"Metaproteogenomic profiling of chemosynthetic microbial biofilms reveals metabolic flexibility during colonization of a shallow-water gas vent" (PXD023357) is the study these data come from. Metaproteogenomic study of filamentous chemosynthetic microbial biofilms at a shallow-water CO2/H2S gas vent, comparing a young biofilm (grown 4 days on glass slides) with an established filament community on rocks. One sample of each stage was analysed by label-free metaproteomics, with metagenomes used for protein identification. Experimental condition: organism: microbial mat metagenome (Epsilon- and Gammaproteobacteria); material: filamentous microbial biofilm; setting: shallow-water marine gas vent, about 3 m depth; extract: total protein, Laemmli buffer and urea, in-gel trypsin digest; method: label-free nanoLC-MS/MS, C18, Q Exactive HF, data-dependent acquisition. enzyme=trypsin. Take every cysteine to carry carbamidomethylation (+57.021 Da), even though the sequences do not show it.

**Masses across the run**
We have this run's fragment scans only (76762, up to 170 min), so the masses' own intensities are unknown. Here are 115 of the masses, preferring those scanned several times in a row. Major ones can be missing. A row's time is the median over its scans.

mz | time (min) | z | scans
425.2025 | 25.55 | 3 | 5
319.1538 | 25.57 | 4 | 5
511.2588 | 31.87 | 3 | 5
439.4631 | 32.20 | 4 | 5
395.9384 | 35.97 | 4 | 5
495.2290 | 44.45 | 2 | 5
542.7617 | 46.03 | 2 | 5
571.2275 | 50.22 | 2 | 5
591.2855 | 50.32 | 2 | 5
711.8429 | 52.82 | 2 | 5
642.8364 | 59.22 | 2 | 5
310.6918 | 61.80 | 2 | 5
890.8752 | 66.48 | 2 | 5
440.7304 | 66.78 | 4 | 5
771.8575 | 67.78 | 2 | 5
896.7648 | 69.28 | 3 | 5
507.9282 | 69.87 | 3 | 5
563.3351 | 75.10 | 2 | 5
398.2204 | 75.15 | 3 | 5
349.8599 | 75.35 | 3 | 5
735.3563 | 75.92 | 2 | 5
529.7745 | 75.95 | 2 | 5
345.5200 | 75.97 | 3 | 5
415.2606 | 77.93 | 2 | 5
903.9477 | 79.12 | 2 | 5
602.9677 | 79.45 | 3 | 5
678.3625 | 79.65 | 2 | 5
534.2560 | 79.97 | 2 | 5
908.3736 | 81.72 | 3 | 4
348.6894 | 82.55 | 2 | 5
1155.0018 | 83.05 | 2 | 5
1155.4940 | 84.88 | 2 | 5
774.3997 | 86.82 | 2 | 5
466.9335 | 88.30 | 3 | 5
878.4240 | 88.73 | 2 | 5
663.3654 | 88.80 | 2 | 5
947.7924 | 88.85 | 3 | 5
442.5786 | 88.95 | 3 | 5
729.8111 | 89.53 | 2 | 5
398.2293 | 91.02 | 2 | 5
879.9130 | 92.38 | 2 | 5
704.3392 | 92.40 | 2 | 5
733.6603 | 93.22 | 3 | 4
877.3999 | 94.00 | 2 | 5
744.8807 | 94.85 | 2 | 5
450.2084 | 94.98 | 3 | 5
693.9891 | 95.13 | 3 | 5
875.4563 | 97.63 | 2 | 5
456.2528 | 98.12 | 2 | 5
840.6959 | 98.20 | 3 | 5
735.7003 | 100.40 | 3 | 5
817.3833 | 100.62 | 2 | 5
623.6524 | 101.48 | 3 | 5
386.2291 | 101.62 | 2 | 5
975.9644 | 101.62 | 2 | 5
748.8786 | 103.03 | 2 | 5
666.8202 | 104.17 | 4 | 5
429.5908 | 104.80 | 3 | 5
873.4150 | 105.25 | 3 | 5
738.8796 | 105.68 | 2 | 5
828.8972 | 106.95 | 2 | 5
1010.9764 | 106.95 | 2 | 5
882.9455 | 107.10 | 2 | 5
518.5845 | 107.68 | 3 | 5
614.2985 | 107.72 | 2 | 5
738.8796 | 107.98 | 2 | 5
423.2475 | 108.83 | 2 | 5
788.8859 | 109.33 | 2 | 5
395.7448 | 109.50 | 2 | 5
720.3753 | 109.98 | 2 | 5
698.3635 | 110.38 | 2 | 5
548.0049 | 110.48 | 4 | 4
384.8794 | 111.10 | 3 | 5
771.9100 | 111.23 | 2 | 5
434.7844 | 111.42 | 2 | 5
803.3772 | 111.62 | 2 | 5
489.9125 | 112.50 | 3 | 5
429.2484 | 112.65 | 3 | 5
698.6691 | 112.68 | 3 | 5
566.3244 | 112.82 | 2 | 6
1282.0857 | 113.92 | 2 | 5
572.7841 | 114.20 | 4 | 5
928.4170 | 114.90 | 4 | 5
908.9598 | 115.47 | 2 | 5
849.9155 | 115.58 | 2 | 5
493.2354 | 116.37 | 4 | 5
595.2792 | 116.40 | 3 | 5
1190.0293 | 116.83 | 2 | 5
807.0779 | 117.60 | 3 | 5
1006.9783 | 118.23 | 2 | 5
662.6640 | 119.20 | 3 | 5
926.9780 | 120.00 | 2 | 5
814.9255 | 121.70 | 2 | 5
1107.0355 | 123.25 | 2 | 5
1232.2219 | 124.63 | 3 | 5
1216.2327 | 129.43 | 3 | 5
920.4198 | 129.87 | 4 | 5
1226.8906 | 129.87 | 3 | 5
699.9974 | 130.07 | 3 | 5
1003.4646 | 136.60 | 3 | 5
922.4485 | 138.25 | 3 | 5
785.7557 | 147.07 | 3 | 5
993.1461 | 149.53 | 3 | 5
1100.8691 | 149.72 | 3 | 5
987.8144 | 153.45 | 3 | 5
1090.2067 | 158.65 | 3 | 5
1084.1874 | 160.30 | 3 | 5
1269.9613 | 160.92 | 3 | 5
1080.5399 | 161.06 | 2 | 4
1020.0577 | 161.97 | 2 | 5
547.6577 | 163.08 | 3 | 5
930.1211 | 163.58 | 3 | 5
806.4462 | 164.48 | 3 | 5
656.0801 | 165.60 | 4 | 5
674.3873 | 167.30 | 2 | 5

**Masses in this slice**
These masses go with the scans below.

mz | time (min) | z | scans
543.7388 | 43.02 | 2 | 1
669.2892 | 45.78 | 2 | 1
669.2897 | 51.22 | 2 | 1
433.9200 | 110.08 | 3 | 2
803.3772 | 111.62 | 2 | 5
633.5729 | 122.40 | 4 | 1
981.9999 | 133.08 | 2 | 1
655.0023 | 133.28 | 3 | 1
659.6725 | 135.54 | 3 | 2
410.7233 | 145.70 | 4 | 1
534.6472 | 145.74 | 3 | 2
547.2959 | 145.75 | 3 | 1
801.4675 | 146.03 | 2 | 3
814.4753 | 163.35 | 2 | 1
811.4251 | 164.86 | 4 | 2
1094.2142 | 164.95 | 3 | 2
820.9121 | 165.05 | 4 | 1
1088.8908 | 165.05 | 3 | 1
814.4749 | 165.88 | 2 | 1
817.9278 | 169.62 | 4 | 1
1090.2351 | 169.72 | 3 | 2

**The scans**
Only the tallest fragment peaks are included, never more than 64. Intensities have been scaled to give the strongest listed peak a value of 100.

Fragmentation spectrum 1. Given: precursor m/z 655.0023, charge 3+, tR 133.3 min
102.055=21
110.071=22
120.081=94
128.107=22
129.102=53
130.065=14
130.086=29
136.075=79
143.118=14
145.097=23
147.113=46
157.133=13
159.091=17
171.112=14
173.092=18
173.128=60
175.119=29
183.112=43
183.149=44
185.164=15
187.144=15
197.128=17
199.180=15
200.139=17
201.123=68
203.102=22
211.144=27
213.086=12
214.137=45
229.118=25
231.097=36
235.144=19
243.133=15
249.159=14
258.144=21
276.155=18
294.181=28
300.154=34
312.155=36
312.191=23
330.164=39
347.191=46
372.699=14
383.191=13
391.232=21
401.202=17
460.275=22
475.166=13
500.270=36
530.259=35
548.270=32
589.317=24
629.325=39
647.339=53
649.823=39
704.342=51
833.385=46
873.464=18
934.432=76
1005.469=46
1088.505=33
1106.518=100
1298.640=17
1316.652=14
Interpretation: VTEVAFPITATEDEIAEK
Certainty: 99%
Peak labels:
mz,ion
102.055,imm. E
120.081,imm. F
129.102,y1-H2O
130.086,y1-NH3
143.118,int VA-CO
145.097,int TA-CO
147.113,y1
171.112,int VA
173.092,int TA
173.128,a2
183.112,b2-H2O
183.149,int PI-CO
201.123,b2
203.102,int TE-CO
211.144,int PI
213.086,int TE-H2O
229.118,int EV
231.097,int TE
243.133,int EI
258.144,y2-H2O
276.155,y2
294.181,int PIT-H2O
300.154,int EVA
312.155,b3-H2O
312.191,int PIT
330.164,b3
347.191,y3
401.202,int TEVA
460.275,y4
475.166,int TEDE
500.270,b5
589.317,y5
629.325,b6-H2O
647.339,b6
649.823,y12-H2O++
704.342,y6
833.385,y7
934.432,y8
1005.469,y9
1088.505,y10-H2O
1106.518,y10
1298.640,y12-H2O
1316.652,y12

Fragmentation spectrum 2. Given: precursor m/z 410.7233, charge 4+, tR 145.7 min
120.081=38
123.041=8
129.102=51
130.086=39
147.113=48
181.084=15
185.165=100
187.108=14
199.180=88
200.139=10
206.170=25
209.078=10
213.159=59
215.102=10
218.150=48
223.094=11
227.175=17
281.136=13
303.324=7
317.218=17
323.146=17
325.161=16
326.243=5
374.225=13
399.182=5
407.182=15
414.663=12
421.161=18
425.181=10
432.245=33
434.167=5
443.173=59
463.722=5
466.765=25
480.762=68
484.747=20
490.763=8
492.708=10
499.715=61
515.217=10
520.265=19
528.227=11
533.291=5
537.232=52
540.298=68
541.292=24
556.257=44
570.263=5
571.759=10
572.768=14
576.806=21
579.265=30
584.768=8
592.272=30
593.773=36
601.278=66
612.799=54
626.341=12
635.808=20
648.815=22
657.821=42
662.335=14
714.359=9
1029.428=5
Interpretation: no confident match

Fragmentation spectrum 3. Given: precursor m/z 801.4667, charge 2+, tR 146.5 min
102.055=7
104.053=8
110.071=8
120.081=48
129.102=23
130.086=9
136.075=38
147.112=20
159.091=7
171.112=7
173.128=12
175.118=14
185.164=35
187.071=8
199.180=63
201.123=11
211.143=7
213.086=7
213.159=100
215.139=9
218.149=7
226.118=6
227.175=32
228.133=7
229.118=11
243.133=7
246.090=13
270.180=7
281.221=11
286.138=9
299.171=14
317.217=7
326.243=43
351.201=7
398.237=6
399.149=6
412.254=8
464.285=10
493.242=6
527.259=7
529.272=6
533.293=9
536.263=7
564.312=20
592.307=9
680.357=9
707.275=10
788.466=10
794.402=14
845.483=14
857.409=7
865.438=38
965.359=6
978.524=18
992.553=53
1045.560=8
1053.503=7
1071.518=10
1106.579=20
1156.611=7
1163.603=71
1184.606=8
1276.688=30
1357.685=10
Interpretation: VLIIGGAIANFTDVAK
Certainty: 99%
Peak labels:
mz,ion
120.081,imm. F
129.102,y1-H2O
130.086,y1-NH3
147.112,y1
171.112,int IG
185.164,a2
199.180,int LI-CO
201.123,y2-NH3
213.159,b2
218.149,y2
227.175,int LI
228.133,int IGG
286.138,int DVA
299.171,int IAN
317.217,y3
326.243,b3
533.293,y5
680.357,y6
794.402,y7
865.438,y8
978.524,y9
1106.579,y11
1163.603,y12
1276.688,y13

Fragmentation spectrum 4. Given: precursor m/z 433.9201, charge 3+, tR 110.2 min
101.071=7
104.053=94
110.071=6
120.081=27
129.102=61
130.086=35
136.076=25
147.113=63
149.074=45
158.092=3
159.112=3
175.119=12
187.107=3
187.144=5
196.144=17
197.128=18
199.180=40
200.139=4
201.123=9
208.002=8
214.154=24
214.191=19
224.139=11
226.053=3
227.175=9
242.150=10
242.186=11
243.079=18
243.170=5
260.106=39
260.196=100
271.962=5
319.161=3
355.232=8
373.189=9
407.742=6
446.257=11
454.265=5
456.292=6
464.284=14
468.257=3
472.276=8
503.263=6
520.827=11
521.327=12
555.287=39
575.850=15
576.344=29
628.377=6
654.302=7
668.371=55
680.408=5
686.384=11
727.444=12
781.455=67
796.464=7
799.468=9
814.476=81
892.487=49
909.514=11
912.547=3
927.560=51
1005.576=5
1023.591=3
Interpretation: MQLLSVRPDLK
Certainty: 99%
Peak labels:
mz,ion
101.071,imm. Q
104.053,imm. M
129.102,y1-H2O
130.086,y1-NH3
147.113,y1
159.112,int SV-CO
187.107,int SV
199.180,int LL-CO
201.123,int LS
214.154,int QL-CO
227.175,int LL
242.150,int QL
242.186,y2-H2O
243.079,b2-NH3
243.170,y2-NH3
260.106,b2
260.196,y2
355.232,int QLL
373.189,b3
407.742,y7++
454.265,y4-H2O
456.292,int LSVR
464.284,y8++
468.257,int VRPD
472.276,y4
520.827,y9++
521.327,y9++ iso1
575.850,y10-H2O++
576.344,y10-NH3++
628.377,y5
727.444,y6
796.464,y7-H2O
814.476,y7
927.560,y8

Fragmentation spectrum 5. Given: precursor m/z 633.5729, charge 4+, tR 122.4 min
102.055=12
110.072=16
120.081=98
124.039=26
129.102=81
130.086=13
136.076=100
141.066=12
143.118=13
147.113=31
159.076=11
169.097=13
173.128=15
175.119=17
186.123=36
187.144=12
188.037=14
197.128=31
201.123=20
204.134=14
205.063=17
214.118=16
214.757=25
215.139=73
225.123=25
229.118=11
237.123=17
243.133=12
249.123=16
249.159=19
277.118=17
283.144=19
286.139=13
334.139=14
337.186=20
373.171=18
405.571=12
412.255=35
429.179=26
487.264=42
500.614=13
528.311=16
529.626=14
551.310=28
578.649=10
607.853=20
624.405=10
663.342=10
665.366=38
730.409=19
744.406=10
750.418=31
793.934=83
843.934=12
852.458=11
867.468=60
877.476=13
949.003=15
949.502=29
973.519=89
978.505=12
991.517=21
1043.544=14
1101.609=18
Interpretation: ELGM(+15.99)STYFSGIDIKPGRPTNFGK
Certainty: 99%
Peak labels:
mz,ion
102.055,a1
120.081,imm. F
129.102,y1-H2O
130.086,y1-NH3
136.076,imm. Y
147.113,y1
186.123,y2-H2O
201.123,int ID-CO
204.134,y2
205.063,int GM(+15.99)
215.139,a2
225.123,b2-H2O
229.118,int ID
243.133,b2
286.139,int GID
373.171,int SGID
405.571,y11+++
429.179,b4-H2O
487.264,y9++
500.614,y14+++
529.626,y15+++
551.310,y10++
578.649,y16+++
607.853,y11++
663.342,y6
665.366,y12++
750.418,y14++
793.934,y15++
867.468,y16++
949.003,y17++
949.502,y17++ iso1
973.519,y9
1101.609,y10

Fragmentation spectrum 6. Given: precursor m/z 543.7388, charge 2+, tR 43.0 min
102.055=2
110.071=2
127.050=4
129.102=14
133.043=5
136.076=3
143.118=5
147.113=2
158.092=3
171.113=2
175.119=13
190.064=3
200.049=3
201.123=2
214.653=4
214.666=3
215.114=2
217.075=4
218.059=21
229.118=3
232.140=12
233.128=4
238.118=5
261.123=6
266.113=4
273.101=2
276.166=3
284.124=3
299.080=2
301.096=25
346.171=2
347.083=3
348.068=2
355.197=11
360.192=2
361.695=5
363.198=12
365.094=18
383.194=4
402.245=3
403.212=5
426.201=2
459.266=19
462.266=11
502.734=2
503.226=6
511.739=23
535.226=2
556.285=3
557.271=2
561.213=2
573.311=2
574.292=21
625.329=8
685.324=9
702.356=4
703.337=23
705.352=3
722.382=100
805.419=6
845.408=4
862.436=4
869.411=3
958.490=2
Interpretation: CGM(+15.99)PYVSTR
Certainty: 99%
Peak labels:
mz,ion
133.043,a1
136.076,imm. Y
158.092,y1-NH3
175.119,y1
190.064,a2
200.049,b2-H2O
218.059,b2
233.128,int PY-CO
261.123,int PY
276.166,y2
301.096,b3-CH4SO
346.171,y3-NH3
347.083,b3-H2O
360.192,int PYV
361.695,y6++
363.198,y3
365.094,b3
462.266,y4
511.739,precursor-CH4SO++
535.226,precursor-NH3++
561.213,b5-CH4SO
625.329,y5
705.352,y6-NH3
722.382,y6
805.419,y7-CH4SO
862.436,y8-CH4SO
869.411,y7

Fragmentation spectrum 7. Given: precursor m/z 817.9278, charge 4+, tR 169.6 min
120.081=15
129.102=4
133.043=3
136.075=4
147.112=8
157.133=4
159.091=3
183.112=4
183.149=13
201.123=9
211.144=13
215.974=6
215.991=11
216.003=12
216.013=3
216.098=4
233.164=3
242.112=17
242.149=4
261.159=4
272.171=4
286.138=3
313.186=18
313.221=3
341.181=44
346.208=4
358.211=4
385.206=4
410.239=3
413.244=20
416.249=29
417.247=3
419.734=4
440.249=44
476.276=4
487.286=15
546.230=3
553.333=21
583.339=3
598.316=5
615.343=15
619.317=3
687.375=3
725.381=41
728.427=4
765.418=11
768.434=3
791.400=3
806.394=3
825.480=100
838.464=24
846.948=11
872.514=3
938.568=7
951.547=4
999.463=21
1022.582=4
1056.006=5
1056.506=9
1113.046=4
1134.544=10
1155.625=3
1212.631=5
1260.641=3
Interpretation: (+26.02)-TGGVVIGDIIAPIFFNTAEDGGCIPIQAPTAK
Certainty: 90%
Peak labels:
mz,ion
120.081,imm. F
129.102,y1-H2O
133.043,imm. C(cam)
147.112,y1
183.149,int PI-CO
201.123,y2-NH3
211.144,int PI
216.098,int NT
233.164,int IF-CO
242.112,b3
242.149,int IQ
261.159,int IF
286.138,int IGD
313.186,a4
341.181,b4
358.211,int PIF
385.206,int VIGD
410.239,int PIQA
413.244,y8++
416.249,y4
440.249,b5
487.286,y5
553.333,b6
598.316,y6-NH3
615.343,y6
619.317,int PIFFN
725.381,b8
728.427,y7
825.480,y8
838.464,b9
938.568,y9
951.547,b10
1022.582,b11
1155.625,y11
1212.631,y12

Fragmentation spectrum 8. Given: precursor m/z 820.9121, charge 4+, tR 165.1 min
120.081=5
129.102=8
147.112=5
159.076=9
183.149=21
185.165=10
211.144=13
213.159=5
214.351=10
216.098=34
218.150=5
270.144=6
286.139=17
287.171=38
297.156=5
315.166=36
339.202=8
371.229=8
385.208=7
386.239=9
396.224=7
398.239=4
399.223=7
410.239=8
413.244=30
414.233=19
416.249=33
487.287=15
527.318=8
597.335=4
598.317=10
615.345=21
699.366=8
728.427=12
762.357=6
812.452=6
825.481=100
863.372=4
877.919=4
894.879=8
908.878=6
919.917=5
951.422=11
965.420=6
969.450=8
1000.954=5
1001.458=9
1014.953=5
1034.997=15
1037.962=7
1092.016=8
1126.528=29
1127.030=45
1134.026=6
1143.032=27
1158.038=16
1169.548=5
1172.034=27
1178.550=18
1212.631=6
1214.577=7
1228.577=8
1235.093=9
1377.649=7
Compared with scan 7, the neutral mass is about 11.94 Da heavier. The peaks in common include scan 7's y1, y4, y5, y6, y7, y8, y8++ and y12.
Interpretation: TGGVVIGDIIAPIFFNTAEDGGCIPIQAPTAK, carrying a calcium ion in place of two protons (+37.947 Da) at an undetermined site
Certainty: 90%
Peak labels:
mz,ion
120.081,imm. F
129.102,y1-H2O
147.112,y1
159.076,b2
183.149,int PI-CO
185.165,int VI-CO
211.144,int PI
213.159,int VI
216.098,b3
218.150,y2
270.144,int APT
286.139,int IGD
287.171,a4
297.156,b4-H2O
315.166,b4
339.202,int PIQ
385.208,int VIGD
386.239,a5
396.224,b5-H2O
398.239,y4-H2O
399.223,y4-NH3
410.239,int PIQA
413.244,y8++
414.233,b5
416.249,y4
487.287,y5
527.318,b6
597.335,y6-H2O
598.317,y6-NH3
615.345,y6
699.366,b8
728.427,y7
812.452,b9
825.481,y8
1037.962,y19++
1134.026,y21-H2O++
1143.032,y21++
1169.548,y22-H2O++
1178.550,y22++
1212.631,y12
1235.093,y23++
1377.649,y26++

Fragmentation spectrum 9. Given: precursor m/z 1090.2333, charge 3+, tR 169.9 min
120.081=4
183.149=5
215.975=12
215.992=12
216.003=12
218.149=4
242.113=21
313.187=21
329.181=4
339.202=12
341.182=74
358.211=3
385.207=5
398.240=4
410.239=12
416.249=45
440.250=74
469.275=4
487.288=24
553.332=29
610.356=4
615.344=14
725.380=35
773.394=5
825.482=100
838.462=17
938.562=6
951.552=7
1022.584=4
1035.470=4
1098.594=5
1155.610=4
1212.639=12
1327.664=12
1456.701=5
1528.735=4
Same neutral mass as scan 7, at another charge and at about the same time. The peaks in common include that scan's b11, y4, y5, y6, y8, y9, y11 and y12.
Interpretation: (+26.02)-TGGVVIGDIIAPIFFNTAEDGGCIPIQAPTAK
Certainty: 90%
Peak labels:
mz,ion
120.081,imm. F
218.149,y2
242.113,b3
313.187,a4
339.202,int PIQ
341.182,b4
358.211,int PIF
385.207,int VIGD
398.240,y4-H2O
410.239,int PIQA
416.249,y4
440.250,b5
469.275,y5-H2O
487.288,y5
553.332,b6
610.356,b7
615.344,y6
725.380,b8
825.482,y8
838.462,b9
938.562,y9
951.552,b10
1022.584,b11
1098.594,y10
1155.610,y11
1212.639,y12
1327.664,y13
1456.701,y14

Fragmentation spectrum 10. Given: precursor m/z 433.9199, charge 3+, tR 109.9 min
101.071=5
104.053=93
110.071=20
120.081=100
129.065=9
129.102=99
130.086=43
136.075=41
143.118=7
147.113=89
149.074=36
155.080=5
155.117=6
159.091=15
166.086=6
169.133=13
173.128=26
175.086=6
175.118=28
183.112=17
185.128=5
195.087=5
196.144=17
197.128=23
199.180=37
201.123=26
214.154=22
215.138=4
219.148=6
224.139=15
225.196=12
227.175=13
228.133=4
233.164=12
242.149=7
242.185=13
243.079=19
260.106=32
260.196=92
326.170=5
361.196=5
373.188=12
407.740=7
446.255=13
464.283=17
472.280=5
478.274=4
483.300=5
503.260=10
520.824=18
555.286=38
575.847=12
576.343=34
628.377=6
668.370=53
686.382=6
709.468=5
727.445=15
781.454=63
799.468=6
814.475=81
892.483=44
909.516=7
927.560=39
Same precursor as scan 4 and at about the same time. The peaks in common include scan 4's y4, y5, y6, y7, y7++, y8, y8++ and y9++.
Interpretation: MQLLSVRPDLK
Certainty: 99%
Peak labels:
mz,ion
101.071,imm. Q
104.053,imm. M
129.102,y1-H2O
130.086,y1-NH3
147.113,y1
173.128,int LS-CO
183.112,int LS-H2O
199.180,int LL-CO
201.123,int LS
214.154,int QL-CO
227.175,int LL
242.149,int QL
242.185,y2-H2O
243.079,b2-NH3
260.106,b2
260.196,y2
326.170,int PDL
373.188,b3
407.740,y7++
464.283,y8++
472.280,y4
520.824,y9++
575.847,y10-H2O++
576.343,y10-NH3++
628.377,y5
727.445,y6
814.475,y7
927.560,y8

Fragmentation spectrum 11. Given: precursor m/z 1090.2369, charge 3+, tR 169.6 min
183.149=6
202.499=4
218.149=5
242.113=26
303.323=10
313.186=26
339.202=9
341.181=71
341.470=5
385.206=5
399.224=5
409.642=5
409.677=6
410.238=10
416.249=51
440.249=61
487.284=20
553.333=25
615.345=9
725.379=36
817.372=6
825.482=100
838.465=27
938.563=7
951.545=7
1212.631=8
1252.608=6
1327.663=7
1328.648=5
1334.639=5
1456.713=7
The same neutral mass as scan 7, in a different charge state and at about the same time. Shared peaks include that scan's b9, b10, y4, y5, y6, y8, y9 and y12.
Interpretation: (+26.02)-TGGVVIGDIIAPIFFNTAEDGGCIPIQAPTAK
Certainty: 90%
Peak labels:
mz,ion
218.149,y2
242.113,b3
313.186,a4
339.202,int PIQ
341.181,b4
385.206,int VIGD
399.224,y4-NH3
410.238,int PIQA
416.249,y4
440.249,b5
487.284,y5
553.333,b6
615.345,y6
725.379,b8
825.482,y8
838.465,b9
938.563,y9
951.545,b10
1212.631,y12
1327.663,y13
1456.713,y14

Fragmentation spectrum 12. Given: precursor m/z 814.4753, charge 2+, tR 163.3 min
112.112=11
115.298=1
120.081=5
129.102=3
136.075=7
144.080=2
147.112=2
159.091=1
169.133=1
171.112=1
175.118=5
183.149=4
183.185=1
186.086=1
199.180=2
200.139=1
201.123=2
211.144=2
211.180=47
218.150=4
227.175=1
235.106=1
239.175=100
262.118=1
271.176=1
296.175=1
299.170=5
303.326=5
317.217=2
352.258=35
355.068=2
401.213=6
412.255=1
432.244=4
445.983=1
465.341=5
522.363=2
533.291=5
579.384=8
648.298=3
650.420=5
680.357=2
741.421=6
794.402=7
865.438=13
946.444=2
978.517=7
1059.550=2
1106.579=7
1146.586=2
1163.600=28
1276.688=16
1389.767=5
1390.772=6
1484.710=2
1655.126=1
Relative to scan 3, the neutral mass is about 26.02 Da heavier. The peaks in common include scan 3's y5, y6, y7, y8, y9, y11, y12 and y13. Moved by the same mass: that scan's b2 to 239.175, b3 to 352.258.
Interpretation: (+26.02)-VLIIGGAIANFTDVAK
Certainty: 90%
Peak labels:
mz,ion
120.081,imm. F
129.102,y1-H2O
147.112,y1
171.112,int IG
186.086,int AN
199.180,int LI-CO
200.139,y2-H2O
201.123,y2-NH3
211.180,a2
218.150,y2
227.175,int LI
239.175,b2
262.118,int NF
299.170,int IAN
317.217,y3
352.258,b3
432.244,y4
465.341,b4
522.363,b5
533.291,y5
579.384,b6
650.420,b7
680.357,y6
794.402,y7
865.438,y8
978.517,y9
1106.579,y11
1163.600,y12
1276.688,y13
1389.767,y14
1390.772,y14 iso1

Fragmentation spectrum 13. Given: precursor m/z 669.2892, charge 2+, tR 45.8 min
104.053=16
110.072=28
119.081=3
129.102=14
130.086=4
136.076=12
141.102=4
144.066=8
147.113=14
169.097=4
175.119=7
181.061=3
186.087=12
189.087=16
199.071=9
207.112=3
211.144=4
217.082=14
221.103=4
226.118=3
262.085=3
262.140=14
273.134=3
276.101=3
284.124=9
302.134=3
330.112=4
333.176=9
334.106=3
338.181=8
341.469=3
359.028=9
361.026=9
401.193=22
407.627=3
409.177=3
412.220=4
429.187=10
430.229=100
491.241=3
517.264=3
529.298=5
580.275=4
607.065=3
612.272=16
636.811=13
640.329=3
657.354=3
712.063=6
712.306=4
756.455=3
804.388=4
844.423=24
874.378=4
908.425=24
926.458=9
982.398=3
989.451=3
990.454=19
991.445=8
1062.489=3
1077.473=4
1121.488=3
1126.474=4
Interpretation: DTMGEM(+15.99)QVPADK
Certainty: 99%
Peak labels:
mz,ion
104.053,imm. M
129.102,y1-H2O
130.086,y1-NH3
141.102,int PA-CO
147.113,y1
169.097,int PA
189.087,a2
199.071,b2-H2O
217.082,b2
262.140,y2
276.101,int M(+15.99)Q
284.124,int PAD
330.112,b3-H2O
333.176,y3
334.106,int GEM(+15.99)
412.220,y4-H2O
430.229,y4
529.298,y5
640.329,y6-NH3
657.354,y6
804.388,y7
926.458,y9-CH4SO
990.454,y9
1121.488,y10

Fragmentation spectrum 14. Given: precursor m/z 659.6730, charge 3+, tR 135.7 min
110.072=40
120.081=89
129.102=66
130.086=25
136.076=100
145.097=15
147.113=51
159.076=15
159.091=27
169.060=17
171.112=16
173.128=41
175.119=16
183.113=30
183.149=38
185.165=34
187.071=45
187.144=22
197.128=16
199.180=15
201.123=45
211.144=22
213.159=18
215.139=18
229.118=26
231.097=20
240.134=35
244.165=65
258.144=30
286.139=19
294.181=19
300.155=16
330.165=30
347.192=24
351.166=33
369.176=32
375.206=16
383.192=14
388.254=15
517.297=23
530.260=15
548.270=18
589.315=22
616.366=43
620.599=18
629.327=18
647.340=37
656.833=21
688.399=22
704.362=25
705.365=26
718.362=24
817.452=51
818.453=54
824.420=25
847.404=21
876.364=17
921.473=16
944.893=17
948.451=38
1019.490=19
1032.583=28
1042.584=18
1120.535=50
Interpretation: no confident match

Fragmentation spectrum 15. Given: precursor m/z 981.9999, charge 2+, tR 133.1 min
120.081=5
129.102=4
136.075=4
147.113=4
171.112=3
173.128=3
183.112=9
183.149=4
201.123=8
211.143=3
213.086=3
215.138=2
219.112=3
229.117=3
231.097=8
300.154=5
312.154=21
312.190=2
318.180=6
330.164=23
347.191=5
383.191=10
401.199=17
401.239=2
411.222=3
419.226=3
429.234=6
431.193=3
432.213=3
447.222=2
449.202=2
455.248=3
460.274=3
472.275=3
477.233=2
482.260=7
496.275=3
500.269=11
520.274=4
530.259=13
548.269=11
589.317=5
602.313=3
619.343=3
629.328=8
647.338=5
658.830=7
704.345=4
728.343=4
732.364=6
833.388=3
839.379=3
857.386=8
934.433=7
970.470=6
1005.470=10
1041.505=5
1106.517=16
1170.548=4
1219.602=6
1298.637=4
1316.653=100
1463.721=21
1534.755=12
The same neutral mass as scan 1, at another charge and at about the same time. The peaks in common include scan 1's y4, y5, y6, y7, y8, y9, y10 and y12.
Interpretation: VTEVAFPITATEDEIAEK
Certainty: 99%
Peak labels:
mz,ion
120.081,imm. F
129.102,y1-H2O
147.113,y1
171.112,int VA
173.128,a2
183.112,b2-H2O
183.149,int PI-CO
201.123,b2
211.143,int PI
213.086,int TE-H2O
215.138,int IT
219.112,int AF
229.117,int EV
231.097,int TE
300.154,int EVA
312.154,b3-H2O
312.190,int PIT
318.180,int VAF
330.164,b3
347.191,y3
401.199,int TEVA
401.239,a4
411.222,b4-H2O
429.234,b4
447.222,int EVAF
460.274,y4
472.275,a5
482.260,b5-H2O
500.269,b5
589.317,y5
619.343,a6
629.328,b6-H2O
647.338,b6
658.830,y12++
704.345,y6
732.364,y13++
833.388,y7
934.433,y8
1005.470,y9
1106.517,y10
1219.602,y11
1298.637,y12-H2O
1316.653,y12
1463.721,y13
1534.755,y14

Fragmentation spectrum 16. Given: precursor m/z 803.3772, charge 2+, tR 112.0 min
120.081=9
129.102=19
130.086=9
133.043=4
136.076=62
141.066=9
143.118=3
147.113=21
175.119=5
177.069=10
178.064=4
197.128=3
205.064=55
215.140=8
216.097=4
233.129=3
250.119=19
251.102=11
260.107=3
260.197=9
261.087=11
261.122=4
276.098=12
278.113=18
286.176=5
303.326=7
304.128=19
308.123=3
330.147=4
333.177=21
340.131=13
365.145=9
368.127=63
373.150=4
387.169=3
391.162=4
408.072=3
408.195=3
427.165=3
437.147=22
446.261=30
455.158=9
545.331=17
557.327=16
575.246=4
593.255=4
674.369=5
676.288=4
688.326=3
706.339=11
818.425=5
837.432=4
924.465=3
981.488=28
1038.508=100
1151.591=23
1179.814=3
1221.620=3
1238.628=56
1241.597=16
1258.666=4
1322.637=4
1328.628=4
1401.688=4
Interpretation: NYSPYYNTIDDLK
Certainty: 80%
Next best: other, 20%
Peak labels:
mz,ion
129.102,y1-H2O
130.086,y1-NH3
136.076,imm. Y
147.113,y1
250.119,a2
260.197,y2
261.087,b2-NH3
278.113,b2
365.145,b3
818.425,y7
981.488,y8
1241.597,y10
1328.628,y11

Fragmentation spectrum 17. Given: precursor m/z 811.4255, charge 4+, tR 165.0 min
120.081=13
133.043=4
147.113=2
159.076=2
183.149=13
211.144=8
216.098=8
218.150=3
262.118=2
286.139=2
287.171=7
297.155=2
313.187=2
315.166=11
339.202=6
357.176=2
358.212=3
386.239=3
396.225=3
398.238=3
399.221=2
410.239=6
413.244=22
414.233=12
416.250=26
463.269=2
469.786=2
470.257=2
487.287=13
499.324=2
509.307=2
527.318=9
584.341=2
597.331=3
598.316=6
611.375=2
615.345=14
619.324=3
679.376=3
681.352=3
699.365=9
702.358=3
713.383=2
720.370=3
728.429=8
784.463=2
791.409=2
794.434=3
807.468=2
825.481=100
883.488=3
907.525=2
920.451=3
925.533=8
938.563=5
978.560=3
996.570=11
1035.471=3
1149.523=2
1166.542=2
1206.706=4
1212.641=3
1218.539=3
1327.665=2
Against scan 9, the neutral mass is about 26.01 Da lighter. The peaks in common include that scan's y2, y4, y5, y6, y8, y9, y12 and y13. Moved by the same mass: that scan's b6 to 527.318, b7 to 584.341, b8 to 699.365, b10 to 925.533, b11 to 996.570.
Interpretation: TGGVVIGDIIAPIFFNTAEDGGCIPIQAPTAK
Certainty: 99%
Peak labels:
mz,ion
120.081,imm. F
133.043,imm. C(cam)
147.113,y1
159.076,b2
183.149,int PI-CO
211.144,int PI
216.098,b3
218.150,y2
262.118,int FN
286.139,int IGD
287.171,a4
297.155,b4-H2O
313.187,int IQA
315.166,b4
339.202,int PIQ
358.212,int PIF
386.239,a5
396.225,b5-H2O
398.238,y4-H2O
399.221,y4-NH3
410.239,int PIQA
413.244,y8++
414.233,b5
416.250,y4
469.786,y9++
470.257,y5-NH3
487.287,y5
499.324,a6
509.307,b6-H2O
527.318,b6
584.341,b7
597.331,y6-H2O
598.316,y6-NH3
615.345,y6
619.324,int PIFFN
681.352,b8-H2O
699.365,b8
720.370,int PIFFNT
728.429,y7
794.434,b9-H2O
807.468,y8-H2O
825.481,y8
907.525,b10-H2O
925.533,b10
938.563,y9
978.560,b11-H2O
996.570,b11
1206.706,b13
1212.641,y12
1327.665,y13

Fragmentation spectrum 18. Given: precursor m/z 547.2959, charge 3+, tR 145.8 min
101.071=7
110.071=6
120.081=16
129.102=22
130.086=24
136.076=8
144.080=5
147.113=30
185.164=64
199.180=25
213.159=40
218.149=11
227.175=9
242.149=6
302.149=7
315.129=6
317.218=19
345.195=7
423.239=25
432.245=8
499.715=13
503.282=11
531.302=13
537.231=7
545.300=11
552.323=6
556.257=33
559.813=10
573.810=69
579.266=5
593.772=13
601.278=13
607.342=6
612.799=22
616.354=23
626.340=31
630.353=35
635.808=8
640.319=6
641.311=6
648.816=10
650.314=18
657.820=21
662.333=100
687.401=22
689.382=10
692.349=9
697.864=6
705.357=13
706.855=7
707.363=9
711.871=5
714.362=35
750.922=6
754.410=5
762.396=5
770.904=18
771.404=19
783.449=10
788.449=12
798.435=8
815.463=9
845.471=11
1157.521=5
Interpretation: VLIIGGAIANFTDVAK with a calcium ion in place of two protons (+37.947 Da) (unlocalised)
Certainty: 40%
Next best: other, 60%
Peak labels:
mz,ion
120.081,imm. F
129.102,y1-H2O
130.086,y1-NH3
147.113,y1
185.164,a2
213.159,b2
218.149,y2
242.149,int GAI
317.218,y3
601.278,y12++
648.816,y13-H2O++
657.820,y13++
705.357,y14-H2O++
714.362,y14++
762.396,y15-NH3++
770.904,y15++
771.404,y15++ iso1

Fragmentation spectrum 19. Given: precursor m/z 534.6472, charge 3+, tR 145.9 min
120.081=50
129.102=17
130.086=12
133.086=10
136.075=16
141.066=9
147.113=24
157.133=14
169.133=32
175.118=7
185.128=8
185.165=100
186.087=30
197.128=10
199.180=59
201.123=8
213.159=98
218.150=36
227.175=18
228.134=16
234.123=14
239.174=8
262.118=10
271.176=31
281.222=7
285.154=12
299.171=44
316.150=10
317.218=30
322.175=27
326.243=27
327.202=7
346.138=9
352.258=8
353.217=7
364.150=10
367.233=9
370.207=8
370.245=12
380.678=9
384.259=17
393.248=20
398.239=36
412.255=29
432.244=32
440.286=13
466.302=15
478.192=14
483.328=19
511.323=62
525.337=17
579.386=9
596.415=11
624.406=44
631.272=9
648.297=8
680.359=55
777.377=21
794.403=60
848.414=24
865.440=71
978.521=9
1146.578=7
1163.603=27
The same neutral mass as scan 3, at another charge. The peaks in common include that scan's y1, y2, y3, y6, y7, y8, y9 and y12.
Interpretation: VLIIGGAIANFTDVAK
Certainty: 99%
Peak labels:
mz,ion
120.081,imm. F
129.102,y1-H2O
130.086,y1-NH3
147.113,y1
157.133,int AI-CO
185.128,int AI
185.165,a2
186.087,int AN
199.180,int LI-CO
201.123,y2-NH3
213.159,b2
218.150,y2
227.175,int LI
228.134,int IGG
234.123,int NF-CO
262.118,int NF
299.171,int IAN
316.150,int TDV
317.218,y3
326.243,b3
346.138,int FTD-H2O
364.150,int FTD
370.207,int AIAN
432.244,y4
478.192,int NFTD
596.415,a7
624.406,b7
680.359,y6
777.377,y7-NH3
794.403,y7
848.414,y8-NH3
865.440,y8
978.521,y9
1146.578,y12-NH3
1163.603,y12

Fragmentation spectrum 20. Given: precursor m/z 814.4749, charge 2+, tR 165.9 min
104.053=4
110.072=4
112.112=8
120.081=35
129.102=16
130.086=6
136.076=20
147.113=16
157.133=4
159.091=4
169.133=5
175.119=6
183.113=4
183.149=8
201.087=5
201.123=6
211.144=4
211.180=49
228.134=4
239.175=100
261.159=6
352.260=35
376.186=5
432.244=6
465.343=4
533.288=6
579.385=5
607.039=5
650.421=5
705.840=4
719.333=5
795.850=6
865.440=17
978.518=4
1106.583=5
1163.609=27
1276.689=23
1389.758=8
The same precursor as scan 12, but 3 min later. The peaks in common include scan 12's y1, y4, y5, y8, y9, y11, y12 and y13.
Interpretation: (+26.02)-VLIIGGAIANFTDVAK
Certainty: 85%
Next best: other, 15%
Peak labels:
mz,ion
120.081,imm. F
129.102,y1-H2O
130.086,y1-NH3
147.113,y1
201.123,y2-NH3
211.180,a2
228.134,int IGG
239.175,b2
352.260,b3
432.244,y4
465.343,b4
533.288,y5
579.385,b6
650.421,b7
865.440,y8
978.518,y9
1106.583,y11
1163.609,y12
1276.689,y13

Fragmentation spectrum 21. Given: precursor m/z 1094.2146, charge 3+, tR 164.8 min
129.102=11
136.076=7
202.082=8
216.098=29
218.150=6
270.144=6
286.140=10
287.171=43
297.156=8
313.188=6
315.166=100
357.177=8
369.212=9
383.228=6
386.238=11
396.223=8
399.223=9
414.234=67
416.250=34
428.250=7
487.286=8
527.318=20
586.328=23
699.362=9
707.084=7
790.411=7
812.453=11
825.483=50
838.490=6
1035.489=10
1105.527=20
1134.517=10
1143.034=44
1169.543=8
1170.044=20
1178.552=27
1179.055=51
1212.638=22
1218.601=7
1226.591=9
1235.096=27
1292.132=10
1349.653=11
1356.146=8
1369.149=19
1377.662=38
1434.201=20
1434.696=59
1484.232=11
Interpretation: TGGVVIGDIIAPIFFNTAEDGGCIPIQAPTAK + a potassium ion in place of a proton (+37.956 Da) (site open)
Certainty: 40%
Next best: other, 60%
Peak labels:
mz,ion
129.102,y1-H2O
216.098,b3
218.150,y2
270.144,int APT
286.140,int IGD
287.171,a4
297.156,b4-H2O
313.188,int IQA
315.166,b4
386.238,a5
396.223,b5-H2O
399.223,y4-NH3
414.234,b5
416.250,y4
487.286,y5
527.318,b6
699.362,b8
812.453,b9
825.483,y8
1134.517,y21-NH3++
1143.034,y21++
1169.543,y22-H2O++
1170.044,y22-NH3++
1178.552,y22++
1179.055,y22++ iso1
1212.638,y12
1226.591,y23-NH3++
1235.096,y23++
1369.149,y26-NH3++
1377.662,y26++
1434.201,y27++
1434.696,y27++ iso1

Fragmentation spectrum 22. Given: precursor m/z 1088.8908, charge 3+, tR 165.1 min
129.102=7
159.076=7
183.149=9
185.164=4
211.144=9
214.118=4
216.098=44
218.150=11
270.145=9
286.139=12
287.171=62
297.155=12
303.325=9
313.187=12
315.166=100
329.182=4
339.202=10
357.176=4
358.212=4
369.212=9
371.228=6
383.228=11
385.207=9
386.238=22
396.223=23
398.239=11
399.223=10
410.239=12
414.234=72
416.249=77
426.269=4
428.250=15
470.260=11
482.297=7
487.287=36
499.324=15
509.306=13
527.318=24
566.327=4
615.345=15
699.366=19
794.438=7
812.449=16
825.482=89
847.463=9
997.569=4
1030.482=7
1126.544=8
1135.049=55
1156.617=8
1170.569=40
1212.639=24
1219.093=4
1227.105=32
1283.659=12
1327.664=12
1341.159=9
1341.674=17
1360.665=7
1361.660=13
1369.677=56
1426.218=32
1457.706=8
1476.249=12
Against scan 17, this peptide measures about 21.98 Da heavier. Recurring here: scan 17's b8, y2, y4, y5, y6, y8, y12 and y13.
Interpretation: TGGVVIGDIIAPIFFNTAEDGGCIPIQAPTAK with a sodium ion in place of a proton (+21.982 Da); the site is not settled
Certainty: 90%
Peak labels:
mz,ion
129.102,y1-H2O
159.076,b2
183.149,int PI-CO
211.144,int PI
214.118,int GGV
216.098,b3
218.150,y2
270.145,int APT
286.139,int IGD
287.171,a4
297.155,b4-H2O
313.187,int IQA
315.166,b4
339.202,int PIQ
358.212,int PIF
385.207,int VIGD
386.238,a5
396.223,b5-H2O
398.239,y4-H2O
399.223,y4-NH3
410.239,int PIQA
414.234,b5
416.249,y4
470.260,y5-NH3
487.287,y5
499.324,a6
509.306,b6-H2O
527.318,b6
566.327,b7-H2O
615.345,y6
699.366,b8
794.438,b9-H2O
812.449,b9
825.482,y8
1126.544,y21-NH3++
1135.049,y21++
1170.569,y22++
1212.639,y12
1227.105,y23++
1283.659,y24++
1327.664,y13
1341.159,y25++
1360.665,y26-H2O++
1369.677,y26++
1426.218,y27++

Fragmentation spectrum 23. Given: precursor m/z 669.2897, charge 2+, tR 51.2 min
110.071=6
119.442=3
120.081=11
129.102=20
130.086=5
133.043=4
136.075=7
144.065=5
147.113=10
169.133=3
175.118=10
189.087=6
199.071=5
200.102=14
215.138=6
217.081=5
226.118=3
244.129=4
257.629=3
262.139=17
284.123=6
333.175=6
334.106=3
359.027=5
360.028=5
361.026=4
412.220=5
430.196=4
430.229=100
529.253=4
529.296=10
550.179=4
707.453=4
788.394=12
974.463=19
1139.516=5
Same precursor as scan 13, but 5 min later. A modification may sit on another residue here, which would move the fragments between the two sites. The peaks in common include scan 13's b2, y1, y2, y3, y4 and y5.
Interpretation: DTM(+15.99)GEMQVPADK
Certainty: 99%
Peak labels:
mz,ion
129.102,y1-H2O
130.086,y1-NH3
147.113,y1
189.087,a2
199.071,b2-H2O
217.081,b2
244.129,y2-H2O
262.139,y2
284.123,int PAD
333.175,y3
334.106,int M(+15.99)GE
412.220,y4-H2O
430.229,y4
529.296,y5
550.179,b5
788.394,y7
974.463,y9

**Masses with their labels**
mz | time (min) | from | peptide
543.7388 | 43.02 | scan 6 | CGM(+15.99)PYVSTR
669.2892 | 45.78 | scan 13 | DTMGEM(+15.99)QVPADK
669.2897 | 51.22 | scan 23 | DTM(+15.99)GEMQVPADK
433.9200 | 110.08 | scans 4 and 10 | MQLLSVRPDLK
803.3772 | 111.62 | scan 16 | NYSPYYNTIDDLK (uncertain)
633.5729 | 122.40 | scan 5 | ELGM(+15.99)STYFSGIDIKPGRPTNFGK
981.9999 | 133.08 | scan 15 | VTEVAFPITATEDEIAEK
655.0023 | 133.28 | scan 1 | VTEVAFPITATEDEIAEK
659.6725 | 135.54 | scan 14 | unassigned
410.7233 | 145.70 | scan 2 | unassigned
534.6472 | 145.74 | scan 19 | VLIIGGAIANFTDVAK
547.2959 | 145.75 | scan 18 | VLIIGGAIANFTDVAK and a calcium ion in place of two protons (+37.947 Da), position not fixed by the fragments (only a guess)
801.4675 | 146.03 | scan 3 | VLIIGGAIANFTDVAK
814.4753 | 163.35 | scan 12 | (+26.02)-VLIIGGAIANFTDVAK
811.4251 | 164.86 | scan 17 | TGGVVIGDIIAPIFFNTAEDGGCIPIQAPTAK
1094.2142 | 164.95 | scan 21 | TGGVVIGDIIAPIFFNTAEDGGCIPIQAPTAK + a potassium ion in place of a proton (+37.956 Da) (site open) (only a guess)
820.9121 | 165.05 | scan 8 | TGGVVIGDIIAPIFFNTAEDGGCIPIQAPTAK and a calcium ion in place of two protons (+37.947 Da), position not fixed by the fragments
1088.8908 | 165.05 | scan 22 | TGGVVIGDIIAPIFFNTAEDGGCIPIQAPTAK + a sodium ion in place of a proton (+21.982 Da) (site open)
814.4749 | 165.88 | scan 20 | (+26.02)-VLIIGGAIANFTDVAK
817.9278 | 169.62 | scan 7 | (+26.02)-TGGVVIGDIIAPIFFNTAEDGGCIPIQAPTAK
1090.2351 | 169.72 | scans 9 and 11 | (+26.02)-TGGVVIGDIIAPIFFNTAEDGGCIPIQAPTAK